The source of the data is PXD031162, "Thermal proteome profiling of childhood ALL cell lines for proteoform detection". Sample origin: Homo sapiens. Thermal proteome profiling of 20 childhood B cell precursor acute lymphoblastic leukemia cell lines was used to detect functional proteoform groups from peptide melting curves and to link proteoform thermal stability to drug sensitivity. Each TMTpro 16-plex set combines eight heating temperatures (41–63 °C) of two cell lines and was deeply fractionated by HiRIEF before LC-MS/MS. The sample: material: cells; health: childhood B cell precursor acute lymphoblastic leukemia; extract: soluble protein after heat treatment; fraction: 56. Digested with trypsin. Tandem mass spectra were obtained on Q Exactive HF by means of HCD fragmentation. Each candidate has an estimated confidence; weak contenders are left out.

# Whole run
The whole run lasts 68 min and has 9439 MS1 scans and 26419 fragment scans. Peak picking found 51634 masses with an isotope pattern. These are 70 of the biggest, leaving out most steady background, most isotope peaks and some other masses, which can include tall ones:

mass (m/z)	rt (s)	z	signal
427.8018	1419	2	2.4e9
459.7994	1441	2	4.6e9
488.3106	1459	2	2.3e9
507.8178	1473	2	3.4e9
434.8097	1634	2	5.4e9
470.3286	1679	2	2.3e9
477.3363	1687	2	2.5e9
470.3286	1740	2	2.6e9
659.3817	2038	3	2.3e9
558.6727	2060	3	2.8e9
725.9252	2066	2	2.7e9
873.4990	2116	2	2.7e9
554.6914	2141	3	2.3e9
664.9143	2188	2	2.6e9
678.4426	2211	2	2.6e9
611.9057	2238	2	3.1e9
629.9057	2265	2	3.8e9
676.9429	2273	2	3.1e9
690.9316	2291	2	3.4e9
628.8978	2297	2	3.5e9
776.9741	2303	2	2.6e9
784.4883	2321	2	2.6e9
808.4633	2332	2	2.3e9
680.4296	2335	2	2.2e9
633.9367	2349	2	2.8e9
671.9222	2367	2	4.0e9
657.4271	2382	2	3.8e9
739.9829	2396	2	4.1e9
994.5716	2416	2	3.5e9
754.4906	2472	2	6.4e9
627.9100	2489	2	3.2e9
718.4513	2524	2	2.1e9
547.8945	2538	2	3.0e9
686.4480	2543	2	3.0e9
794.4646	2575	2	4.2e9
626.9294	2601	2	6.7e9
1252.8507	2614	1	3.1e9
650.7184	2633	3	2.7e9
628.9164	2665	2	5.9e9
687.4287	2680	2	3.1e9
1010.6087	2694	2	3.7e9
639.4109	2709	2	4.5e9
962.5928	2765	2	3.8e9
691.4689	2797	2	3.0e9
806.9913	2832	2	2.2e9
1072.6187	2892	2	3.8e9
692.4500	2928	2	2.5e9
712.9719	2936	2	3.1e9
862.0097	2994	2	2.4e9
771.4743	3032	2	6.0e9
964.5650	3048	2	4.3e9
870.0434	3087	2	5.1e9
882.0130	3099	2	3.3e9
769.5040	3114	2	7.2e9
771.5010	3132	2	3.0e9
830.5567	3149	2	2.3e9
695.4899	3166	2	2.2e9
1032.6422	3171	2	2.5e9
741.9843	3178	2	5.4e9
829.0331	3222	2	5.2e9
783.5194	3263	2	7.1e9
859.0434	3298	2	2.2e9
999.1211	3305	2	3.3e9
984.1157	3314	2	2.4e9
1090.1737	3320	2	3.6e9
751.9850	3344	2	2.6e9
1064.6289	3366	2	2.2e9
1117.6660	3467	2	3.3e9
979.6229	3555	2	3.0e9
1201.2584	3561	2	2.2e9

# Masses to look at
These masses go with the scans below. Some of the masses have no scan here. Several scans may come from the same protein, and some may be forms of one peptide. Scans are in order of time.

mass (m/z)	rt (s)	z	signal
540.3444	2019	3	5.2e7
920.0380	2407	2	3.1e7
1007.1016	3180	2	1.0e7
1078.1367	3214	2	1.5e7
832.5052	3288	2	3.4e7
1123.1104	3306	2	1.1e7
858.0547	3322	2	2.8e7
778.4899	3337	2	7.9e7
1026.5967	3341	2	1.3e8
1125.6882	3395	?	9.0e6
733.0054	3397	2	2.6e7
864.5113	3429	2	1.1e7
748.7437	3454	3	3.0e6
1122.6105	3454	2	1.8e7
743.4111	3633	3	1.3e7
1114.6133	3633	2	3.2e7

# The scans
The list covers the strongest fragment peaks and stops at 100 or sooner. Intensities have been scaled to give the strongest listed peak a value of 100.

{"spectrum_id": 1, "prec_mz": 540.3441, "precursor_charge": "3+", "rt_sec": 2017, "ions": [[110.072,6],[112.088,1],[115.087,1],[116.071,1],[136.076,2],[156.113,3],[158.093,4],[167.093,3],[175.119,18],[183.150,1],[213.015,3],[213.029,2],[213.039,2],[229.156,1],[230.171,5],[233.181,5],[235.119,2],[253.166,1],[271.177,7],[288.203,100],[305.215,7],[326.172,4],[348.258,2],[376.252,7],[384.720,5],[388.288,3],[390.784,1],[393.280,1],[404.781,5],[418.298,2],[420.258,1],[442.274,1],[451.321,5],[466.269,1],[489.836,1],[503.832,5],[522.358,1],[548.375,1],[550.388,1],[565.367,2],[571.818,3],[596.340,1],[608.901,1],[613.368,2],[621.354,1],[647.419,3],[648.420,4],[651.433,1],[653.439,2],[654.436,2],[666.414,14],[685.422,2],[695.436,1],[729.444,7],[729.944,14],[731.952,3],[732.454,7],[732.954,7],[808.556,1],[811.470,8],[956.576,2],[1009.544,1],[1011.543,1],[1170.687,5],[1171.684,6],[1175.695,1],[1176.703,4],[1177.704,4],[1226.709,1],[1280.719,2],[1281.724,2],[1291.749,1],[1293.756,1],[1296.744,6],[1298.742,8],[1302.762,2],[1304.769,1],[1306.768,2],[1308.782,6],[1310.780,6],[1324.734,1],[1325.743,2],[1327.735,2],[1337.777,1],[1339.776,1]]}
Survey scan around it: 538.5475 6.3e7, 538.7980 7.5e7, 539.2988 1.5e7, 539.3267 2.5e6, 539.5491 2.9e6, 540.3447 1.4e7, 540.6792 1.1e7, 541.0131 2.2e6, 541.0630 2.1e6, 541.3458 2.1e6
Assignments:
mz,ion
112.088,immonium R-NH3
158.093,y1-NH3
175.119,y1
271.177,y2-NH3
288.203,y2
305.215,intact tag
326.172,PLD internal
348.258,a1
376.252,b1
404.781,b2++
503.832,b4++
596.340,y5-NH3
608.901,b6++
613.368,y5
666.414,b7++
808.556,b2
811.470,y7
Possible identities:
#1 [+304.2071]-AK[+304.2071]PTPLDLR, probability 98%

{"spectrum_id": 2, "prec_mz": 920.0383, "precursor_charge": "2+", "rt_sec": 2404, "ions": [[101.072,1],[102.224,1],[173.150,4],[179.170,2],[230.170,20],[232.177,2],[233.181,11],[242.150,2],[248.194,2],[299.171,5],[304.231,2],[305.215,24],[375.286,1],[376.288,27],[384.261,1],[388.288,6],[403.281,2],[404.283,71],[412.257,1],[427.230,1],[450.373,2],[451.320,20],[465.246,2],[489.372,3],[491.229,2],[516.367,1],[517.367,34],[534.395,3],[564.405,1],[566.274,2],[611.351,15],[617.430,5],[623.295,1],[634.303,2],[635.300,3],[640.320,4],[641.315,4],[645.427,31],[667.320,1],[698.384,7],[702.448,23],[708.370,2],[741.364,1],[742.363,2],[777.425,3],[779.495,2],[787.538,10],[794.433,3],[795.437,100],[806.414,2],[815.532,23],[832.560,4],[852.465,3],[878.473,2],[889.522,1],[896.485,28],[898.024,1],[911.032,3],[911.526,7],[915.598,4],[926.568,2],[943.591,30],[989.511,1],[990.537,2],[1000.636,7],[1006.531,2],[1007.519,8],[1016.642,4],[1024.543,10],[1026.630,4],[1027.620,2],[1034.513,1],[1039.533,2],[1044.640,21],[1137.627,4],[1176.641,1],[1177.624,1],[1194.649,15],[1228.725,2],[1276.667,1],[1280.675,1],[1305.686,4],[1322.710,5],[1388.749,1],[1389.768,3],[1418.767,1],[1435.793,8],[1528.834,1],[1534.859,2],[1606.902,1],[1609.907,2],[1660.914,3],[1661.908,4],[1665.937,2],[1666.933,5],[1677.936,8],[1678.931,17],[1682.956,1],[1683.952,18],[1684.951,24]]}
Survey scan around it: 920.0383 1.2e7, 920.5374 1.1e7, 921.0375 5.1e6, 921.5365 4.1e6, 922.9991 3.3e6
Assignments:
mz,ion
101.072,immonium Q
242.150,LQ internal
299.171,LQG internal
305.215,intact tag
376.288,a1
404.283,b1
412.257,LQGL internal
427.230,QGLQ internal
451.320,y1
489.372,a2
517.367,b2
611.351,y2
617.430,a3
645.427,b3
698.384,y3
702.448,b4
777.425,y4-H2O
787.538,a5
795.437,y4
815.532,b5
878.473,y5-H2O
896.485,y5
911.032,parent-H2O++
911.526,parent-NH3++
915.598,a6
926.568,b6-NH3
943.591,b6
1006.531,y6-H2O
1007.519,y6-NH3
1016.642,a7
1024.543,y6
1026.630,b7-H2O
1027.620,b7-NH3
1044.640,b7
1137.627,y7
1176.641,y8-H2O
1177.624,y8-NH3
1194.649,y8
1228.725,b9
1305.686,y9-NH3
1322.710,y9
1388.749,b10
1418.767,y10-NH3
1435.793,y10
Possible identities:
#1 [+304.2071]-VLQGLQTPSC[+57.0215]K[+304.2071], probability 99%

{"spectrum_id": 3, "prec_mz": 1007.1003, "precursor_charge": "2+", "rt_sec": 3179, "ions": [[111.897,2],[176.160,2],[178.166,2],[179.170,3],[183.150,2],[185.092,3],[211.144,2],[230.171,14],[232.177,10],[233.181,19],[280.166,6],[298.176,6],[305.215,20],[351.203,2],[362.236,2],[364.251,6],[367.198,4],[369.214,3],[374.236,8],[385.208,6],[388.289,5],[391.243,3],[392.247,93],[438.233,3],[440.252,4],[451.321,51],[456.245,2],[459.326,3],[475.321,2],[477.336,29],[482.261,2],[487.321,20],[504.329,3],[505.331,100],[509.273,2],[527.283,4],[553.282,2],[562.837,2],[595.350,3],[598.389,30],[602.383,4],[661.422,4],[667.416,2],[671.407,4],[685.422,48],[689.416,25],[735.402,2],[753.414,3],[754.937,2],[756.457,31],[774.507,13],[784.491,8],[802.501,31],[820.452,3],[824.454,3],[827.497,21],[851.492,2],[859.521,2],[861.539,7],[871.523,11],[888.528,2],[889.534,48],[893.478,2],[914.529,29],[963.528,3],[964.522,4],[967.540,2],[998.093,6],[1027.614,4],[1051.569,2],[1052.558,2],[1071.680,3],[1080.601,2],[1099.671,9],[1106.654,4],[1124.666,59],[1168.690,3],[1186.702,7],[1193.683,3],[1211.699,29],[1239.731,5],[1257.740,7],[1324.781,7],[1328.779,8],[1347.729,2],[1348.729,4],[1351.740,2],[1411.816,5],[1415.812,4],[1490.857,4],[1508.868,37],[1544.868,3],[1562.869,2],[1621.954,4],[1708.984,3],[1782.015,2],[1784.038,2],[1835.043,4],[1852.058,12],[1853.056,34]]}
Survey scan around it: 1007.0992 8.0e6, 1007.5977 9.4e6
Assignments:
mz,ion
183.150,LP-CO internal
185.092,PS internal
211.144,LP internal
280.166,LPS-H2O internal
298.176,LPS internal
305.215,intact tag
364.251,a1
369.214,PLSA internal
385.208,PSLS internal
392.247,b1
440.252,PLSAA internal
451.321,y1
477.336,a2
482.261,PSLSP internal
487.321,b2-H2O
505.331,b2
527.283,PLSAAS internal
562.837,y8++
595.350,PSLSPL internal
598.389,y2
602.383,b3
661.422,a4
667.416,y3-H2O
671.407,b4-H2O
685.422,y3
689.416,b4
754.937,y12++
756.457,y4
774.507,a5
784.491,b5-H2O
802.501,b5
827.497,y5
861.539,a6
871.523,b6-H2O
889.534,b6
914.529,y6
998.093,parent-H2O++
1027.614,y7
1071.680,a8
1099.671,b8
1106.654,y8-H2O
1124.666,y8
1168.690,b9-H2O
1186.702,b9
1193.683,y9-H2O
1211.699,y9
1239.731,b10-H2O
1257.740,b10
1324.781,y10
1328.779,b11
1411.816,y11
1415.812,b12
1490.857,y12-H2O
1508.868,y12
1544.868,b13-H2O
1562.869,b13
1621.954,y13
Possible identities:
#1 [+304.2071]-SLPSLSPLSAASFK[+304.2071], probability 99%

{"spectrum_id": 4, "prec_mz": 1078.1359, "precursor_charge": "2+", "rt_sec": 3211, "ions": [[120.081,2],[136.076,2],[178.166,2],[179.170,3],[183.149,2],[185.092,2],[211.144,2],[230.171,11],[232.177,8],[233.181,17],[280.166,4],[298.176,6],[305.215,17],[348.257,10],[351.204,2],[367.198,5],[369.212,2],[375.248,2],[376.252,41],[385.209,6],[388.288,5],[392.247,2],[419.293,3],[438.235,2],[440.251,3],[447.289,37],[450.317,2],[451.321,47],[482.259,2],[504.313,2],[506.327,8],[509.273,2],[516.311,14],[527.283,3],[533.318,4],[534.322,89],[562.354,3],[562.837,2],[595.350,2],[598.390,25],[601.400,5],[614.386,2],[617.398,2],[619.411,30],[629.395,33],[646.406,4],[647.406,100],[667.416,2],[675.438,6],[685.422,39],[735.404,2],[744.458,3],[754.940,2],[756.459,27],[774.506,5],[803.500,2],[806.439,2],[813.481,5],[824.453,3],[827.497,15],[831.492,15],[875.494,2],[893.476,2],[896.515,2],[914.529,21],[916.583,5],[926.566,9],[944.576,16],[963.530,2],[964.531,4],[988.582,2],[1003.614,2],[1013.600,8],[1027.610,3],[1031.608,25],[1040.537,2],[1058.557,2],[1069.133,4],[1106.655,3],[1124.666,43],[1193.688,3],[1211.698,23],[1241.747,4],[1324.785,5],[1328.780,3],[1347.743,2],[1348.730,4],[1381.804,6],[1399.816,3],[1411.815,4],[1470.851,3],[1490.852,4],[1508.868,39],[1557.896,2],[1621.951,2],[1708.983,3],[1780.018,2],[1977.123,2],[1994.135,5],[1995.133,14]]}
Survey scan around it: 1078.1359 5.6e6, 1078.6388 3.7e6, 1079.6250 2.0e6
Relative to scan 3, this peptide measures about 142.07 Da heavier. Shared peaks include that scan's y8, y8++, y9, y10, y11, y12, y12++ and y13. Moved by the same mass: that scan's b1 to 534.322 (b3 here), b2 to 647.406 (b4 here), b3 to 744.458 (b5 here), b4 to 831.492 (b6 here), b5 to 944.576 (b7 here).
Assignments:
mz,ion
120.081,immonium F
183.149,LP-CO internal
185.092,PS internal
211.144,LP internal
280.166,SLP-H2O internal
298.176,SLP internal
305.215,intact tag
348.257,a1
369.212,ASLP internal
376.252,b1
385.209,SLPS internal
419.293,a2
440.251,PLSAA internal
447.289,b2
451.321,y1
482.259,PSLSP internal
506.327,a3
516.311,b3-H2O
527.283,PLSAAS internal
534.322,b3
562.837,y8++
595.350,PSLSPL internal
598.390,y2
619.411,a4
629.395,b4-H2O
647.406,b4
667.416,y3-H2O
685.422,y3
744.458,b5
754.940,y12++
756.459,y4
803.500,a6
813.481,b6-H2O
827.497,y5
831.492,b6
896.515,y6-H2O
914.529,y6
916.583,a7
926.566,b7-H2O
944.576,b7
1003.614,a8
1013.600,b8-H2O
1027.610,y7
1031.608,b8
1069.133,parent-H2O++
1106.655,y8-H2O
1124.666,y8
1193.688,y9-H2O
1211.698,y9
1241.747,b10
1324.785,y10
1328.780,b11
1381.804,b12-H2O
1399.816,b12
1411.815,y11
1470.851,b13
1490.852,y12-H2O
1508.868,y12
1557.896,b14
1621.951,y13
1708.983,y14
1780.018,y15
Possible identities:
#1 [+304.2071]-AASLPSLSPLSAASFK[+304.2071], probability 99%

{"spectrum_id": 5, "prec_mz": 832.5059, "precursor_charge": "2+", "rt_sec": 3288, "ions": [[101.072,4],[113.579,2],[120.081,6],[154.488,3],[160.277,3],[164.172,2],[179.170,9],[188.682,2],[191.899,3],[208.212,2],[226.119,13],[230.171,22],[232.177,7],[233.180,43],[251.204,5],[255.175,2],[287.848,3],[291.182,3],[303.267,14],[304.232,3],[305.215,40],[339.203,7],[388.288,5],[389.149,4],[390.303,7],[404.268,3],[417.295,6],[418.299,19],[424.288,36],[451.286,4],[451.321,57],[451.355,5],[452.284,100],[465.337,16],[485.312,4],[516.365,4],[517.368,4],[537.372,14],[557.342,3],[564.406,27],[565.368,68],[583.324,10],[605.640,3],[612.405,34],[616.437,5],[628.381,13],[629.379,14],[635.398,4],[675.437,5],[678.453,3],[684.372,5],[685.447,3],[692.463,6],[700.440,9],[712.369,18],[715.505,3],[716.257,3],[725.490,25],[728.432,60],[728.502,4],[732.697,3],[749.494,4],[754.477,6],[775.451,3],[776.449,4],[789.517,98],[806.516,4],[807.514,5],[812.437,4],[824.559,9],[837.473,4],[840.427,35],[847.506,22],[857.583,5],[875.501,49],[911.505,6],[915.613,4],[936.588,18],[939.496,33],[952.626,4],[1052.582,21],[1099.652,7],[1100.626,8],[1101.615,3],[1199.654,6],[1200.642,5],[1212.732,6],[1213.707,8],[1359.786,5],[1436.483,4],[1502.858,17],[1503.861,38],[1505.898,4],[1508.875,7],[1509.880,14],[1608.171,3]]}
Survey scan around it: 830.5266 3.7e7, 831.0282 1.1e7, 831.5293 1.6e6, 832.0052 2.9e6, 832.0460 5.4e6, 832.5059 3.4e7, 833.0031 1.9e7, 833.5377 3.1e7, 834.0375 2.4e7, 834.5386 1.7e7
Assignments:
mz,ion
101.072,immonium Q
120.081,immonium F
226.119,PQ internal
305.215,intact tag
339.203,PQI internal
424.288,a1
451.321,y1
452.284,b1
537.372,a2
564.406,y2
565.368,b2
675.437,y3-NH3
692.463,y3
700.440,a3
728.432,b3
789.517,y4
847.506,a4
875.501,b4
936.588,y5
1099.652,y6
1212.732,y7
1213.707,b7
Possible identities:
#1 [+304.2071]-FIYFPQIK[+304.2071], probability 99%

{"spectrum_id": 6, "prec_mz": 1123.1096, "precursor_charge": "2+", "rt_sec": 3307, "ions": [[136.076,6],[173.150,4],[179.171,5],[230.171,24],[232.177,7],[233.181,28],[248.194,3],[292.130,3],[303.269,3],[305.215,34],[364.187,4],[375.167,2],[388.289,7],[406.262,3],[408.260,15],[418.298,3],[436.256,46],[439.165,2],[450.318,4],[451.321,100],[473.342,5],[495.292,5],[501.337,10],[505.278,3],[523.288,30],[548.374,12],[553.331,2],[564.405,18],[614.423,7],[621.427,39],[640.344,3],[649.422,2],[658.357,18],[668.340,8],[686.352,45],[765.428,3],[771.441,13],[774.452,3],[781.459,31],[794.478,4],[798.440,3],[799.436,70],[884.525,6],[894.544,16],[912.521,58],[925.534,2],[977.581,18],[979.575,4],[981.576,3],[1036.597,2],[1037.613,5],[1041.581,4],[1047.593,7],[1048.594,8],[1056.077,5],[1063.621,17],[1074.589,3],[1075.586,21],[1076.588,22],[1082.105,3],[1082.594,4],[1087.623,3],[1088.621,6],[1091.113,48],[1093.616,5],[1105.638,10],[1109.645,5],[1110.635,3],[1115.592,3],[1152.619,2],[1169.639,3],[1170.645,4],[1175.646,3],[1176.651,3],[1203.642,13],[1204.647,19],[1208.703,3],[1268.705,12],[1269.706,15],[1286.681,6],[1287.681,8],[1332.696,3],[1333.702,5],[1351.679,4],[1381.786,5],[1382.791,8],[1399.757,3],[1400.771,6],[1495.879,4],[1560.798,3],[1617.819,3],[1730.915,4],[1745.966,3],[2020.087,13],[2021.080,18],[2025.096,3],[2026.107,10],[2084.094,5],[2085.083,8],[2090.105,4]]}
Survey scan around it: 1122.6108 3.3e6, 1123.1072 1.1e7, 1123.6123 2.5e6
Assignments:
mz,ion
136.076,immonium Y
292.130,YQ internal
305.215,intact tag
364.187,SYL internal
408.260,a1
436.256,b1
439.165,YQM[+15.9949] internal
451.321,y1
495.292,a2
505.278,b2-H2O
523.288,b2
564.405,y2
621.427,y3
658.357,a3
668.340,b3-H2O
686.352,b3
771.441,a4
781.459,y4
799.436,b4
884.525,a5
894.544,y5
912.521,b5
977.581,y6-CH4SO
1041.581,y6
1047.593,a6
1048.594,a6 iso1
1075.586,b6
1076.588,b6 iso1
1105.638,y7-CH4SO
1152.619,y7-NH3
1169.639,y7
1170.645,y7 iso1
1175.646,a7
1176.651,a7 iso1
1203.642,b7
1204.647,b7 iso1
1268.705,y8-CH4SO
1269.706,y8-CH4SO iso1
1286.681,b8-CH4SO
1287.681,b8-CH4SO iso1
1332.696,y8
1333.702,y8 iso1
1381.786,y9-CH4SO
1382.791,y9-CH4SO iso1
1399.757,b9-CH4SO
1400.771,b9-CH4SO iso1
Possible identities:
#1 [+304.2071]-MSYLLYQM[+15.9949]LC[+57.0215]GIK[+304.2071] isolated at M+1, probability 99%

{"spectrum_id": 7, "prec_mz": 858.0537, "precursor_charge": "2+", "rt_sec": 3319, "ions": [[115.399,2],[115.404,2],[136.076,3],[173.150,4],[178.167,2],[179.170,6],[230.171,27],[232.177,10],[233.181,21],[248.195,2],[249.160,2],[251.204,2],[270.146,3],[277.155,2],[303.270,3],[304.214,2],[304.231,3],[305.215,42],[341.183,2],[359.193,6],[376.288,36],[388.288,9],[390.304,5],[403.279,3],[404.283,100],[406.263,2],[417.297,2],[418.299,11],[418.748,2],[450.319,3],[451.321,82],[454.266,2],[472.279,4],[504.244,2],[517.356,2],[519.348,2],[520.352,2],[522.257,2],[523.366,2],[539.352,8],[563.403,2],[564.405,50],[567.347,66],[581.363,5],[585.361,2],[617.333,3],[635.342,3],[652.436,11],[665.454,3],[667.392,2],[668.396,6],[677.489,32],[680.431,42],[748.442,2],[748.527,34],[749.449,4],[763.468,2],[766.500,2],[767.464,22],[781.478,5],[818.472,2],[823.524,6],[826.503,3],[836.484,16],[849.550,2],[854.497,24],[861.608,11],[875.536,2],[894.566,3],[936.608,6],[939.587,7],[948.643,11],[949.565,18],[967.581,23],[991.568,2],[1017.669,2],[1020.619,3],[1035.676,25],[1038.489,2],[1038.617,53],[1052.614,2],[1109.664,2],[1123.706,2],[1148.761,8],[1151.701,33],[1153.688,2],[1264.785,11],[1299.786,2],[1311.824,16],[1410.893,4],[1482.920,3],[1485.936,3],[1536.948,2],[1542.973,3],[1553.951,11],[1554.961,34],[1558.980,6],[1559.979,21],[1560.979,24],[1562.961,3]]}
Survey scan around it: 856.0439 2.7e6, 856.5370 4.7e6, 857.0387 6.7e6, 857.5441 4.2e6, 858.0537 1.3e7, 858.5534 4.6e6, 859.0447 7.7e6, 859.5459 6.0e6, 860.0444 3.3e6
Assignments:
mz,ion
136.076,immonium Y
249.160,YI-CO internal
277.155,YI internal
305.215,intact tag
359.193,SSLA internal
376.288,a1
404.283,b1
451.321,y1
539.352,a2
564.405,y2
567.347,b2
652.436,a3
677.489,y3
680.431,b3
748.527,y4
749.449,b4-H2O
767.464,b4
826.503,a5
836.484,b5-H2O
854.497,b5
861.608,y5
939.587,a6
948.643,y6
949.565,b6-H2O
967.581,b6
1017.669,y7-H2O
1035.676,y7
1038.617,b7
1123.706,a8
1148.761,y8
1151.701,b8
1264.785,b9
1311.824,y9
Possible identities:
#1 [+304.2071]-VYISSLALLK[+304.2071], probability 99%

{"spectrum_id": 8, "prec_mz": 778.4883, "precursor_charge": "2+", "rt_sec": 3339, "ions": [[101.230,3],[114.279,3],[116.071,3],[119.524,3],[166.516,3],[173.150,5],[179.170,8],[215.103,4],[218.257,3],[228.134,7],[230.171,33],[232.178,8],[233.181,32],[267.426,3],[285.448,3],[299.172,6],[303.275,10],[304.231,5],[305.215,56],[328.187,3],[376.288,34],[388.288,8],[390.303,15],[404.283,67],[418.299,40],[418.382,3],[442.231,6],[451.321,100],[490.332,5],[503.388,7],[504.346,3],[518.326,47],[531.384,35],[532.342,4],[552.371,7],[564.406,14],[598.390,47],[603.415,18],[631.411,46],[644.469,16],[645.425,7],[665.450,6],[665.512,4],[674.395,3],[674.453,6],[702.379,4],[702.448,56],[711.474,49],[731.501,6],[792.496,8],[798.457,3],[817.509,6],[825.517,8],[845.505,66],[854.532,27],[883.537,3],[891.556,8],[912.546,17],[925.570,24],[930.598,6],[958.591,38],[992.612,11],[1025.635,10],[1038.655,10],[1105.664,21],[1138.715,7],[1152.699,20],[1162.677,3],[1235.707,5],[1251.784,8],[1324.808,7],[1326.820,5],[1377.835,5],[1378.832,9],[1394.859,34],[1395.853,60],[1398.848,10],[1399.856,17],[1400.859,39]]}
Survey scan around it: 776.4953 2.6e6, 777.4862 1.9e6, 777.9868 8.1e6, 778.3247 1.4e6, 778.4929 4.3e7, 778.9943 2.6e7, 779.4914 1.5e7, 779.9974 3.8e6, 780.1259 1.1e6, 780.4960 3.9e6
Assignments:
mz,ion
215.103,AE[+14.0157] internal
228.134,NL internal
299.172,NLA internal
305.215,intact tag
328.187,LAE[+14.0157] internal
376.288,a1
404.283,b1
442.231,NLAE[+14.0157] internal
451.321,y1
490.332,a2
518.326,b2
598.390,y2
603.415,a3
631.411,b3
674.453,a4
702.448,b4
711.474,y3
817.509,a5
845.505,b5
854.532,y4
925.570,y5
930.598,a6
958.591,b6
1038.655,y6
1105.664,b7
1152.699,y7
Possible identities:
#1 [+304.2071]-VNLAE[+14.0157]LFK[+304.2071], probability 90%

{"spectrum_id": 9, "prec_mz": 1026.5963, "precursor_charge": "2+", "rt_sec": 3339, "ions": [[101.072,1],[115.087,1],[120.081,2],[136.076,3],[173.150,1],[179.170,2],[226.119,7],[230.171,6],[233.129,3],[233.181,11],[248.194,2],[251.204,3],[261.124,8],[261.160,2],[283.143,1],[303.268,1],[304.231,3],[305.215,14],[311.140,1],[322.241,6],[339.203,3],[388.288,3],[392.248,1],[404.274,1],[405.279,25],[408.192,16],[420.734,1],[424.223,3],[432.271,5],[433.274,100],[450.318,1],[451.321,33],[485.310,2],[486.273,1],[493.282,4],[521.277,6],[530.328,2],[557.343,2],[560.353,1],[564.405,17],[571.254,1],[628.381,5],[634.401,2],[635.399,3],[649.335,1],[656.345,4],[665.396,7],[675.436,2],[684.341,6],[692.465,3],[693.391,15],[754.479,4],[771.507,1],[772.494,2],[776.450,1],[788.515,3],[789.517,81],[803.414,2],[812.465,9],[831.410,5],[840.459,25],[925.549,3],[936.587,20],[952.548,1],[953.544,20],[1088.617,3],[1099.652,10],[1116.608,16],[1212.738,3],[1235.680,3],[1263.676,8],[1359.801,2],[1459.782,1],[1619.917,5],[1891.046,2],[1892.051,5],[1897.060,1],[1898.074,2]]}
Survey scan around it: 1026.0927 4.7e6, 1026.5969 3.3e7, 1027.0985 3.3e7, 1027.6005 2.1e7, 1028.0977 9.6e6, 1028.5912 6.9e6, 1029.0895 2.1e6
Compared with scan 5, the neutral mass is about 388.18 Da heavier. Recurring here: scan 5's y1, y2, y3, y4, y5, y6 and y7. Moved by the same mass: that scan's b1 to 840.459 (b4 here), b2 to 953.544 (b5 here), b3 to 1116.608 (b6 here), b4 to 1263.676 (b7 here).
Assignments:
mz,ion
101.072,immonium Q
120.081,immonium F
136.076,immonium Y
226.119,PQ internal
233.129,PY-CO internal
261.124,PY internal
261.160,FI internal
283.143,YF-CO internal
305.215,intact tag
311.140,YF internal
339.203,PQI internal
405.279,a1
408.192,PYF internal
424.223,YFI internal
433.274,b1
451.321,y1
486.273,FPQI internal
521.277,PYFI internal
530.328,b2
564.405,y2
665.396,a3
675.436,y3-NH3
684.341,PYFIY internal
692.465,y3
693.391,b3
771.507,y4-H2O
772.494,y4-NH3
789.517,y4
812.465,a4
831.410,PYFIYF internal
840.459,b4
925.549,a5
936.587,y5
953.544,b5
1088.617,a6
1099.652,y6
1116.608,b6
1212.738,y7
1235.680,a7
1263.676,b7
1359.801,y8
1619.917,y10
Possible identities:
#1 [+304.2071]-QPYFIYFPQIK[+304.2071], probability 99%

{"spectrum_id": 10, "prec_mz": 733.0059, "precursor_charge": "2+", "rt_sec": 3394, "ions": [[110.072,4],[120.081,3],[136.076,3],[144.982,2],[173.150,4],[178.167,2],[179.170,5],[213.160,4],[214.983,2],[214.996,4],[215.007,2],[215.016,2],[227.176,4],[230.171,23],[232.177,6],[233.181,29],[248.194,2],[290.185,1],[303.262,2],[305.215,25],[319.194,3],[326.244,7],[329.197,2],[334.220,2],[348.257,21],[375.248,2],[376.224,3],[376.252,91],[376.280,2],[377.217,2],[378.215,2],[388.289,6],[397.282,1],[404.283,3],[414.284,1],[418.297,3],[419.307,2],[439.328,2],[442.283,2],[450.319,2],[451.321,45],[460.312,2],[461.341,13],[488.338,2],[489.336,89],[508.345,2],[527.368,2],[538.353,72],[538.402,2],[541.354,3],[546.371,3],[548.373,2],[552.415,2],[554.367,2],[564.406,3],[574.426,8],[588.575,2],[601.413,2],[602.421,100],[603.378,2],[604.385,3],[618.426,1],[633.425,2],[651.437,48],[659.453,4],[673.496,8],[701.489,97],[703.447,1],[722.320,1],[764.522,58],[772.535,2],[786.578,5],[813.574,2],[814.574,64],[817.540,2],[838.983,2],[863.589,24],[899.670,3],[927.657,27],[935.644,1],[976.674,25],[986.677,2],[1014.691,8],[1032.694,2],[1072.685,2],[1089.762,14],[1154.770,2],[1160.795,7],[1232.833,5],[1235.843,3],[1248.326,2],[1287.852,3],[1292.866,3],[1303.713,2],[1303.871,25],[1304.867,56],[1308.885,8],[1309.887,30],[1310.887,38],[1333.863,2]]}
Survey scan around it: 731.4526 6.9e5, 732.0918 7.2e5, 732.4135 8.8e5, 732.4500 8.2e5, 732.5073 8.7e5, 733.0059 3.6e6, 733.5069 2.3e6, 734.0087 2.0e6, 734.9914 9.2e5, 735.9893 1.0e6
Assignments:
mz,ion
213.160,LV internal
227.176,IL internal
305.215,intact tag
326.244,ILV internal
348.257,a1
376.252,b1
439.328,ILVL internal
451.321,y1
461.341,a2
489.336,b2
538.353,y2
574.426,a3
602.421,b3
633.425,y3-H2O
651.437,y3
673.496,a4
701.489,b4
764.522,y4
786.578,a5
814.574,b5
863.589,y5
927.657,b6
976.674,y6
1014.691,b7
1089.762,y7
Possible identities:
#1 [+304.2071]-AILVLLSK[+304.2071], probability 99%

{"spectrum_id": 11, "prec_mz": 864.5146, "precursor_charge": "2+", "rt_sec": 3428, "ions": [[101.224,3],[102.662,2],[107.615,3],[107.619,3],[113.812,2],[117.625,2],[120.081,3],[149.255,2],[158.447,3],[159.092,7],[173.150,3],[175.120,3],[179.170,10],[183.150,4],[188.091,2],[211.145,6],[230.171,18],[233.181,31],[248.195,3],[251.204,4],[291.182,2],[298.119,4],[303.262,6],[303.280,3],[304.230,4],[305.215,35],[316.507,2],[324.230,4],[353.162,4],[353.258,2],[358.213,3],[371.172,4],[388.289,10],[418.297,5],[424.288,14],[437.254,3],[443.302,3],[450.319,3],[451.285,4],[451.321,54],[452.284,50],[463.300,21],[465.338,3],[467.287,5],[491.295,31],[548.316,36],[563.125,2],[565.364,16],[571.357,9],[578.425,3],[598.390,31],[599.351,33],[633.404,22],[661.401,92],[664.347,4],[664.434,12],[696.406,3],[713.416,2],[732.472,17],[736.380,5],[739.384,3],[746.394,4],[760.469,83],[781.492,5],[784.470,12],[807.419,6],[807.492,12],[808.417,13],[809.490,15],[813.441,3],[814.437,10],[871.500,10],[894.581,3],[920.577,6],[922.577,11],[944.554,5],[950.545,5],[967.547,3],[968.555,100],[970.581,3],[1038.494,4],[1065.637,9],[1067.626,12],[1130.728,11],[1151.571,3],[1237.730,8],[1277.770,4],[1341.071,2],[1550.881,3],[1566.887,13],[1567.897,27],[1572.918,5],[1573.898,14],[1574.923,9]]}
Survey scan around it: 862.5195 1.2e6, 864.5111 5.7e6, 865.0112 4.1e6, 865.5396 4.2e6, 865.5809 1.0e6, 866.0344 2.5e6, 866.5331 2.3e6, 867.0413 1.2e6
Assignments:
mz,ion
120.081,immonium F
159.092,immonium W
305.215,intact tag
353.162,PSW-H2O internal
371.172,PSW internal
451.321,y1
463.300,a1
491.295,b1
548.316,b2
598.390,y2
633.404,a3
661.401,b3
732.472,a4
760.469,b4
784.470,y3
871.500,y4
944.554,b6
950.545,y5-H2O
968.555,y5
1067.626,y6
1237.730,y8
Possible identities:
#1 [+304.2071]-WGLVPSWFK[+304.2071], probability 99%

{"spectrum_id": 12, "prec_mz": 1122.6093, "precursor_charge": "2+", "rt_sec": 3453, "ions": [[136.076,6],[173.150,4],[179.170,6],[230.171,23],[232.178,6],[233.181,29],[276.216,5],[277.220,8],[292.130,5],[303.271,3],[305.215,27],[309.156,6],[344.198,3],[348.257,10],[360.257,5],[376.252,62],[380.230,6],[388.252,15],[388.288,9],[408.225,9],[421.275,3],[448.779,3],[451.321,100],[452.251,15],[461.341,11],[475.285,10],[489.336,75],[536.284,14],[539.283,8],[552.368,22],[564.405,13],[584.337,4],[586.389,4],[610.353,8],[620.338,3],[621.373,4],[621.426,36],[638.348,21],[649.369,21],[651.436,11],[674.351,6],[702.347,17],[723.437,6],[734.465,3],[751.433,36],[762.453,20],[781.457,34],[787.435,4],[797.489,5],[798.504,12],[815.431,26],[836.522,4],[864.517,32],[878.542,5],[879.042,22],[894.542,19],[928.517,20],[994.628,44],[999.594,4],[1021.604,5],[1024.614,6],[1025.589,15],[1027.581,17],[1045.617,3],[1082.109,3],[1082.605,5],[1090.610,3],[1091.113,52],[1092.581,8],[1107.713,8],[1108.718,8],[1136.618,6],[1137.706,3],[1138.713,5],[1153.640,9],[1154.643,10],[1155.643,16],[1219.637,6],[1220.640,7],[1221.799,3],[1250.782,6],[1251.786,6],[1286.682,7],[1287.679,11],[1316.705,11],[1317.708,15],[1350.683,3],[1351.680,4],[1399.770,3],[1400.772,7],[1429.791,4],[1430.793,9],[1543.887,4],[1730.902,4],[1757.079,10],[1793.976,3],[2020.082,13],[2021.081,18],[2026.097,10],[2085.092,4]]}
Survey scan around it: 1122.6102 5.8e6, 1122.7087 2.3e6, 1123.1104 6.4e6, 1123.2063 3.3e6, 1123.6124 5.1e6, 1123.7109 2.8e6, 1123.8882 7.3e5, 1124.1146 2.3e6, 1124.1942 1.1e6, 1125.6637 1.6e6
Assignments:
mz,ion
136.076,immonium Y
305.215,intact tag
451.321,y1
452.251,b1
475.285,b2-CH4SO
539.283,b2
564.405,y2
621.426,y3
638.348,b3-CH4SO
674.351,a3
702.347,b3
751.433,b4-CH4SO
781.457,y4
787.435,a4
815.431,b4
864.517,b5-CH4SO
894.542,y5
928.517,b5
1025.589,y6
1027.581,b6-CH4SO
1090.610,parent-CH4SO++
1136.618,y7-NH3
1153.640,y7
1154.643,y7 iso1
1155.643,b7-CH4SO
1219.637,b7
1220.640,b7 iso1
1286.682,b8-CH4SO
1287.679,b8-CH4SO iso1
1316.705,y8
1317.708,y8 iso1
1350.683,b8
1351.680,b8 iso1
1399.770,b9-CH4SO
1429.791,y9
Possible identities:
#1 [+304.2071]-M[+15.9949]SYLLYQMLC[+57.0215]GIK[+304.2071], probability 99%

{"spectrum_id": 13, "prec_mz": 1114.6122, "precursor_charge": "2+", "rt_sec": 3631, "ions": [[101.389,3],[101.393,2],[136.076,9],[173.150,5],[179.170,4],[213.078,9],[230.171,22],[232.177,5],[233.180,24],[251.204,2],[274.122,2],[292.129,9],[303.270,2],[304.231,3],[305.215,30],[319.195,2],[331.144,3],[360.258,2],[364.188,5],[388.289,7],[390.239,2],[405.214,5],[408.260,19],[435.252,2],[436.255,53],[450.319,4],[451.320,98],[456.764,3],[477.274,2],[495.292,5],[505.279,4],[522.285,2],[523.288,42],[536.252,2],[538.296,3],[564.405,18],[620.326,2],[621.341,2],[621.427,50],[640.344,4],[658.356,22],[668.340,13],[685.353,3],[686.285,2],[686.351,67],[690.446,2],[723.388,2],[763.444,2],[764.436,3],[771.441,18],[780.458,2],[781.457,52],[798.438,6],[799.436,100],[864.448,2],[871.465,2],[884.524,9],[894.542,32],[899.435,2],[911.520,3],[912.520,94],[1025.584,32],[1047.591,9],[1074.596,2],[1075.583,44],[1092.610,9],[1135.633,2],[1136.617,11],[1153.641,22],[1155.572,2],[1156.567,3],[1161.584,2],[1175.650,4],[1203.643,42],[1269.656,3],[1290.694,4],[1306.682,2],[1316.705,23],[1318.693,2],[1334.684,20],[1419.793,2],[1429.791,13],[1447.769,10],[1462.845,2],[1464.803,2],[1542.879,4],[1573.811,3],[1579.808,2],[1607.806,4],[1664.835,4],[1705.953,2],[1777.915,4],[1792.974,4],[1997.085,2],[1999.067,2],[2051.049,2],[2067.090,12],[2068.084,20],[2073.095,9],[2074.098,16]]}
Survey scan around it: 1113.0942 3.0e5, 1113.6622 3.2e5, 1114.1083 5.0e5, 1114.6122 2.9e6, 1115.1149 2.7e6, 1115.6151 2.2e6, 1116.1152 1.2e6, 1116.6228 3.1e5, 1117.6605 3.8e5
Against scan 12, the neutral mass is about 15.99 Da lighter. The peaks in common include that scan's y2, y3, y4, y5, y6, y7, y8 and y9. Shifted by that mass: that scan's b1 to 436.255, b2 to 523.288, b3 to 686.351, b4 to 799.436, b5 to 912.520.
Assignments:
mz,ion
136.076,immonium Y
274.122,LC[+57.0215] internal
292.129,YQ internal
305.215,intact tag
331.144,LC[+57.0215]G internal
364.188,SYL internal
390.239,YLL internal
405.214,LYQ internal
408.260,a1
436.255,b1
451.320,y1
477.274,SYLL internal
495.292,a2
505.279,b2-H2O
523.288,b2
536.252,LYQM internal
564.405,y2
621.427,y3
658.356,a3
668.340,b3-H2O
686.351,b3
763.444,y4-H2O
764.436,y4-NH3
771.441,a4
781.457,y4
799.436,b4
884.524,a5
894.542,y5
912.520,b5
1025.584,y6
1047.591,a6
1075.583,b6
1136.617,y7-NH3
1153.641,y7
1175.650,a7
1203.643,b7
1306.682,a8
1316.705,y8
1334.684,b8
1429.791,y9
1447.769,b9
1542.879,y10
1579.808,a10
1607.806,b10
1664.835,b11
1705.953,y11
1777.915,b12
1792.974,y12
Possible identities:
#1 [+304.2071]-MSYLLYQMLC[+57.0215]GIK[+304.2071], probability 99%

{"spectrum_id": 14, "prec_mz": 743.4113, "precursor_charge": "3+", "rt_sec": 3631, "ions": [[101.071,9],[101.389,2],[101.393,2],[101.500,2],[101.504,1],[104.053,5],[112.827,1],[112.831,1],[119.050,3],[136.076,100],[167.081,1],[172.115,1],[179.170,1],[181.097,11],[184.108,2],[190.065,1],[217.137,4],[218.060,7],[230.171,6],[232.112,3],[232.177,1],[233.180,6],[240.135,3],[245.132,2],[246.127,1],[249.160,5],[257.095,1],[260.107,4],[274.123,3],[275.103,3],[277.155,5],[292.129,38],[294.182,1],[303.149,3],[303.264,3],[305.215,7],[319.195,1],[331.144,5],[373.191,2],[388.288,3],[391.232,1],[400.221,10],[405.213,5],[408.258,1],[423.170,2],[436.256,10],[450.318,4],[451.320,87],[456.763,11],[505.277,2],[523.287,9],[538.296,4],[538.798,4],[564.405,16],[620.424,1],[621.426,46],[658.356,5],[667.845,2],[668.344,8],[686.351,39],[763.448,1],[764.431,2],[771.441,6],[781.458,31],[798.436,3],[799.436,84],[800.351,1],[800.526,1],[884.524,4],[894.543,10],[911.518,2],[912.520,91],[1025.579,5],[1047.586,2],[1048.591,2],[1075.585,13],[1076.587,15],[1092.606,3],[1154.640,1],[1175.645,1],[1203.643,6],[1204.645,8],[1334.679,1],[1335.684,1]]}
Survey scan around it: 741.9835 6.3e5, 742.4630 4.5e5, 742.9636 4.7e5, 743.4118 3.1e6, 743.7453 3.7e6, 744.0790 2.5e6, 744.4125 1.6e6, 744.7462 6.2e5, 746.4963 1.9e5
Same neutral mass as scan 13, in a different charge state and at about the same time. Shared peaks include that scan's b7, b8, y1, y2, y3, y4, y5 and y6.
Assignments:
mz,ion
101.071,immonium Q
104.053,immonium M
136.076,immonium Y
190.065,C[+57.0215]G-CO internal
217.137,ML-CO internal
218.060,C[+57.0215]G internal
232.112,QM-CO internal
245.132,ML internal
246.127,LC[+57.0215]-CO internal
249.160,YL-CO internal
260.107,QM internal
274.123,LC[+57.0215] internal
277.155,YL internal
292.129,YQ internal
305.215,intact tag
331.144,LC[+57.0215]G internal
373.191,QML internal
391.232,y4++
405.213,LYQ internal
408.258,a1
423.170,YQM internal
436.256,b1
451.320,y1
505.277,b2-H2O
523.287,b2
564.405,y2
621.426,y3
658.356,a3
668.344,b3-H2O
686.351,b3
763.448,y4-H2O
764.431,y4-NH3
771.441,a4
781.458,y4
799.436,b4
884.524,a5
894.543,y5
912.520,b5
1025.579,y6
1047.586,a6
1075.585,b6
1076.587,b6 iso1
1175.645,a7
1203.643,b7
1204.645,b7 iso1
1334.679,b8
1335.684,b8 iso1
Possible identities:
#1 [+304.2071]-MSYLLYQMLC[+57.0215]GIK[+304.2071], probability 99%

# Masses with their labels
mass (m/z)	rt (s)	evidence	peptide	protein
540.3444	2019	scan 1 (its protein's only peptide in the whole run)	[+304.2071]-AK[+304.2071]PTPLDLR	GAB2 (rests on one peptide)
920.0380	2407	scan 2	[+304.2071]-VLQGLQTPSC[+57.0215]K[+304.2071]	RNH1
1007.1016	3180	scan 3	[+304.2071]-SLPSLSPLSAASFK[+304.2071]	RTN4
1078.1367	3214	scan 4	[+304.2071]-AASLPSLSPLSAASFK[+304.2071]	RTN4
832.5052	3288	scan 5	[+304.2071]-FIYFPQIK[+304.2071]	HMCES
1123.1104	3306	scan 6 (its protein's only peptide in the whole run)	[+304.2071]-MSYLLYQM[+15.9949]LC[+57.0215]GIK[+304.2071] isolated at M+1	MAPK8 (or a close relative) (rests on one peptide)
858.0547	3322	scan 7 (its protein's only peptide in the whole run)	[+304.2071]-VYISSLALLK[+304.2071]	PSMD14 (rests on one peptide)
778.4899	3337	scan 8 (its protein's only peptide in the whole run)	[+304.2071]-VNLAE[+14.0157]LFK[+304.2071]	PRDX5 (rests on one peptide)
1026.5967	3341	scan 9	[+304.2071]-QPYFIYFPQIK[+304.2071]	HMCES
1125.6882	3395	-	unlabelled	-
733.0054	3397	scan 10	[+304.2071]-AILVLLSK[+304.2071]	RFX1
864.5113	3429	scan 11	[+304.2071]-WGLVPSWFK[+304.2071]	HMCES
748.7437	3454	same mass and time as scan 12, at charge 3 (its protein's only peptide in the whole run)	[+304.2071]-M[+15.9949]SYLLYQMLC[+57.0215]GIK[+304.2071]	MAPK8 (or a close relative) (rests on one peptide)
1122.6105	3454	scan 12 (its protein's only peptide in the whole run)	[+304.2071]-M[+15.9949]SYLLYQMLC[+57.0215]GIK[+304.2071]	MAPK8 (or a close relative) (rests on one peptide)
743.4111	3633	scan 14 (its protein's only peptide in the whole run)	[+304.2071]-MSYLLYQMLC[+57.0215]GIK[+304.2071]	MAPK8 (or a close relative) (rests on one peptide)
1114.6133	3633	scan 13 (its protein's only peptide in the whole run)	[+304.2071]-MSYLLYQMLC[+57.0215]GIK[+304.2071]	MAPK8 (or a close relative) (rests on one peptide)

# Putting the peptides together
- Scans 3 and 4: 2 peptides of Reticulon-4 (RTN4, Q9NQC3). These scans cover residues 232-247 of its 1192 residues.
- Scans 5, 9 and 11: 3 peptides of Abasic site processing protein HMCES (HMCES, Q96FZ2). These scans cover residues 75-83 and 138-148 of its 354 residues.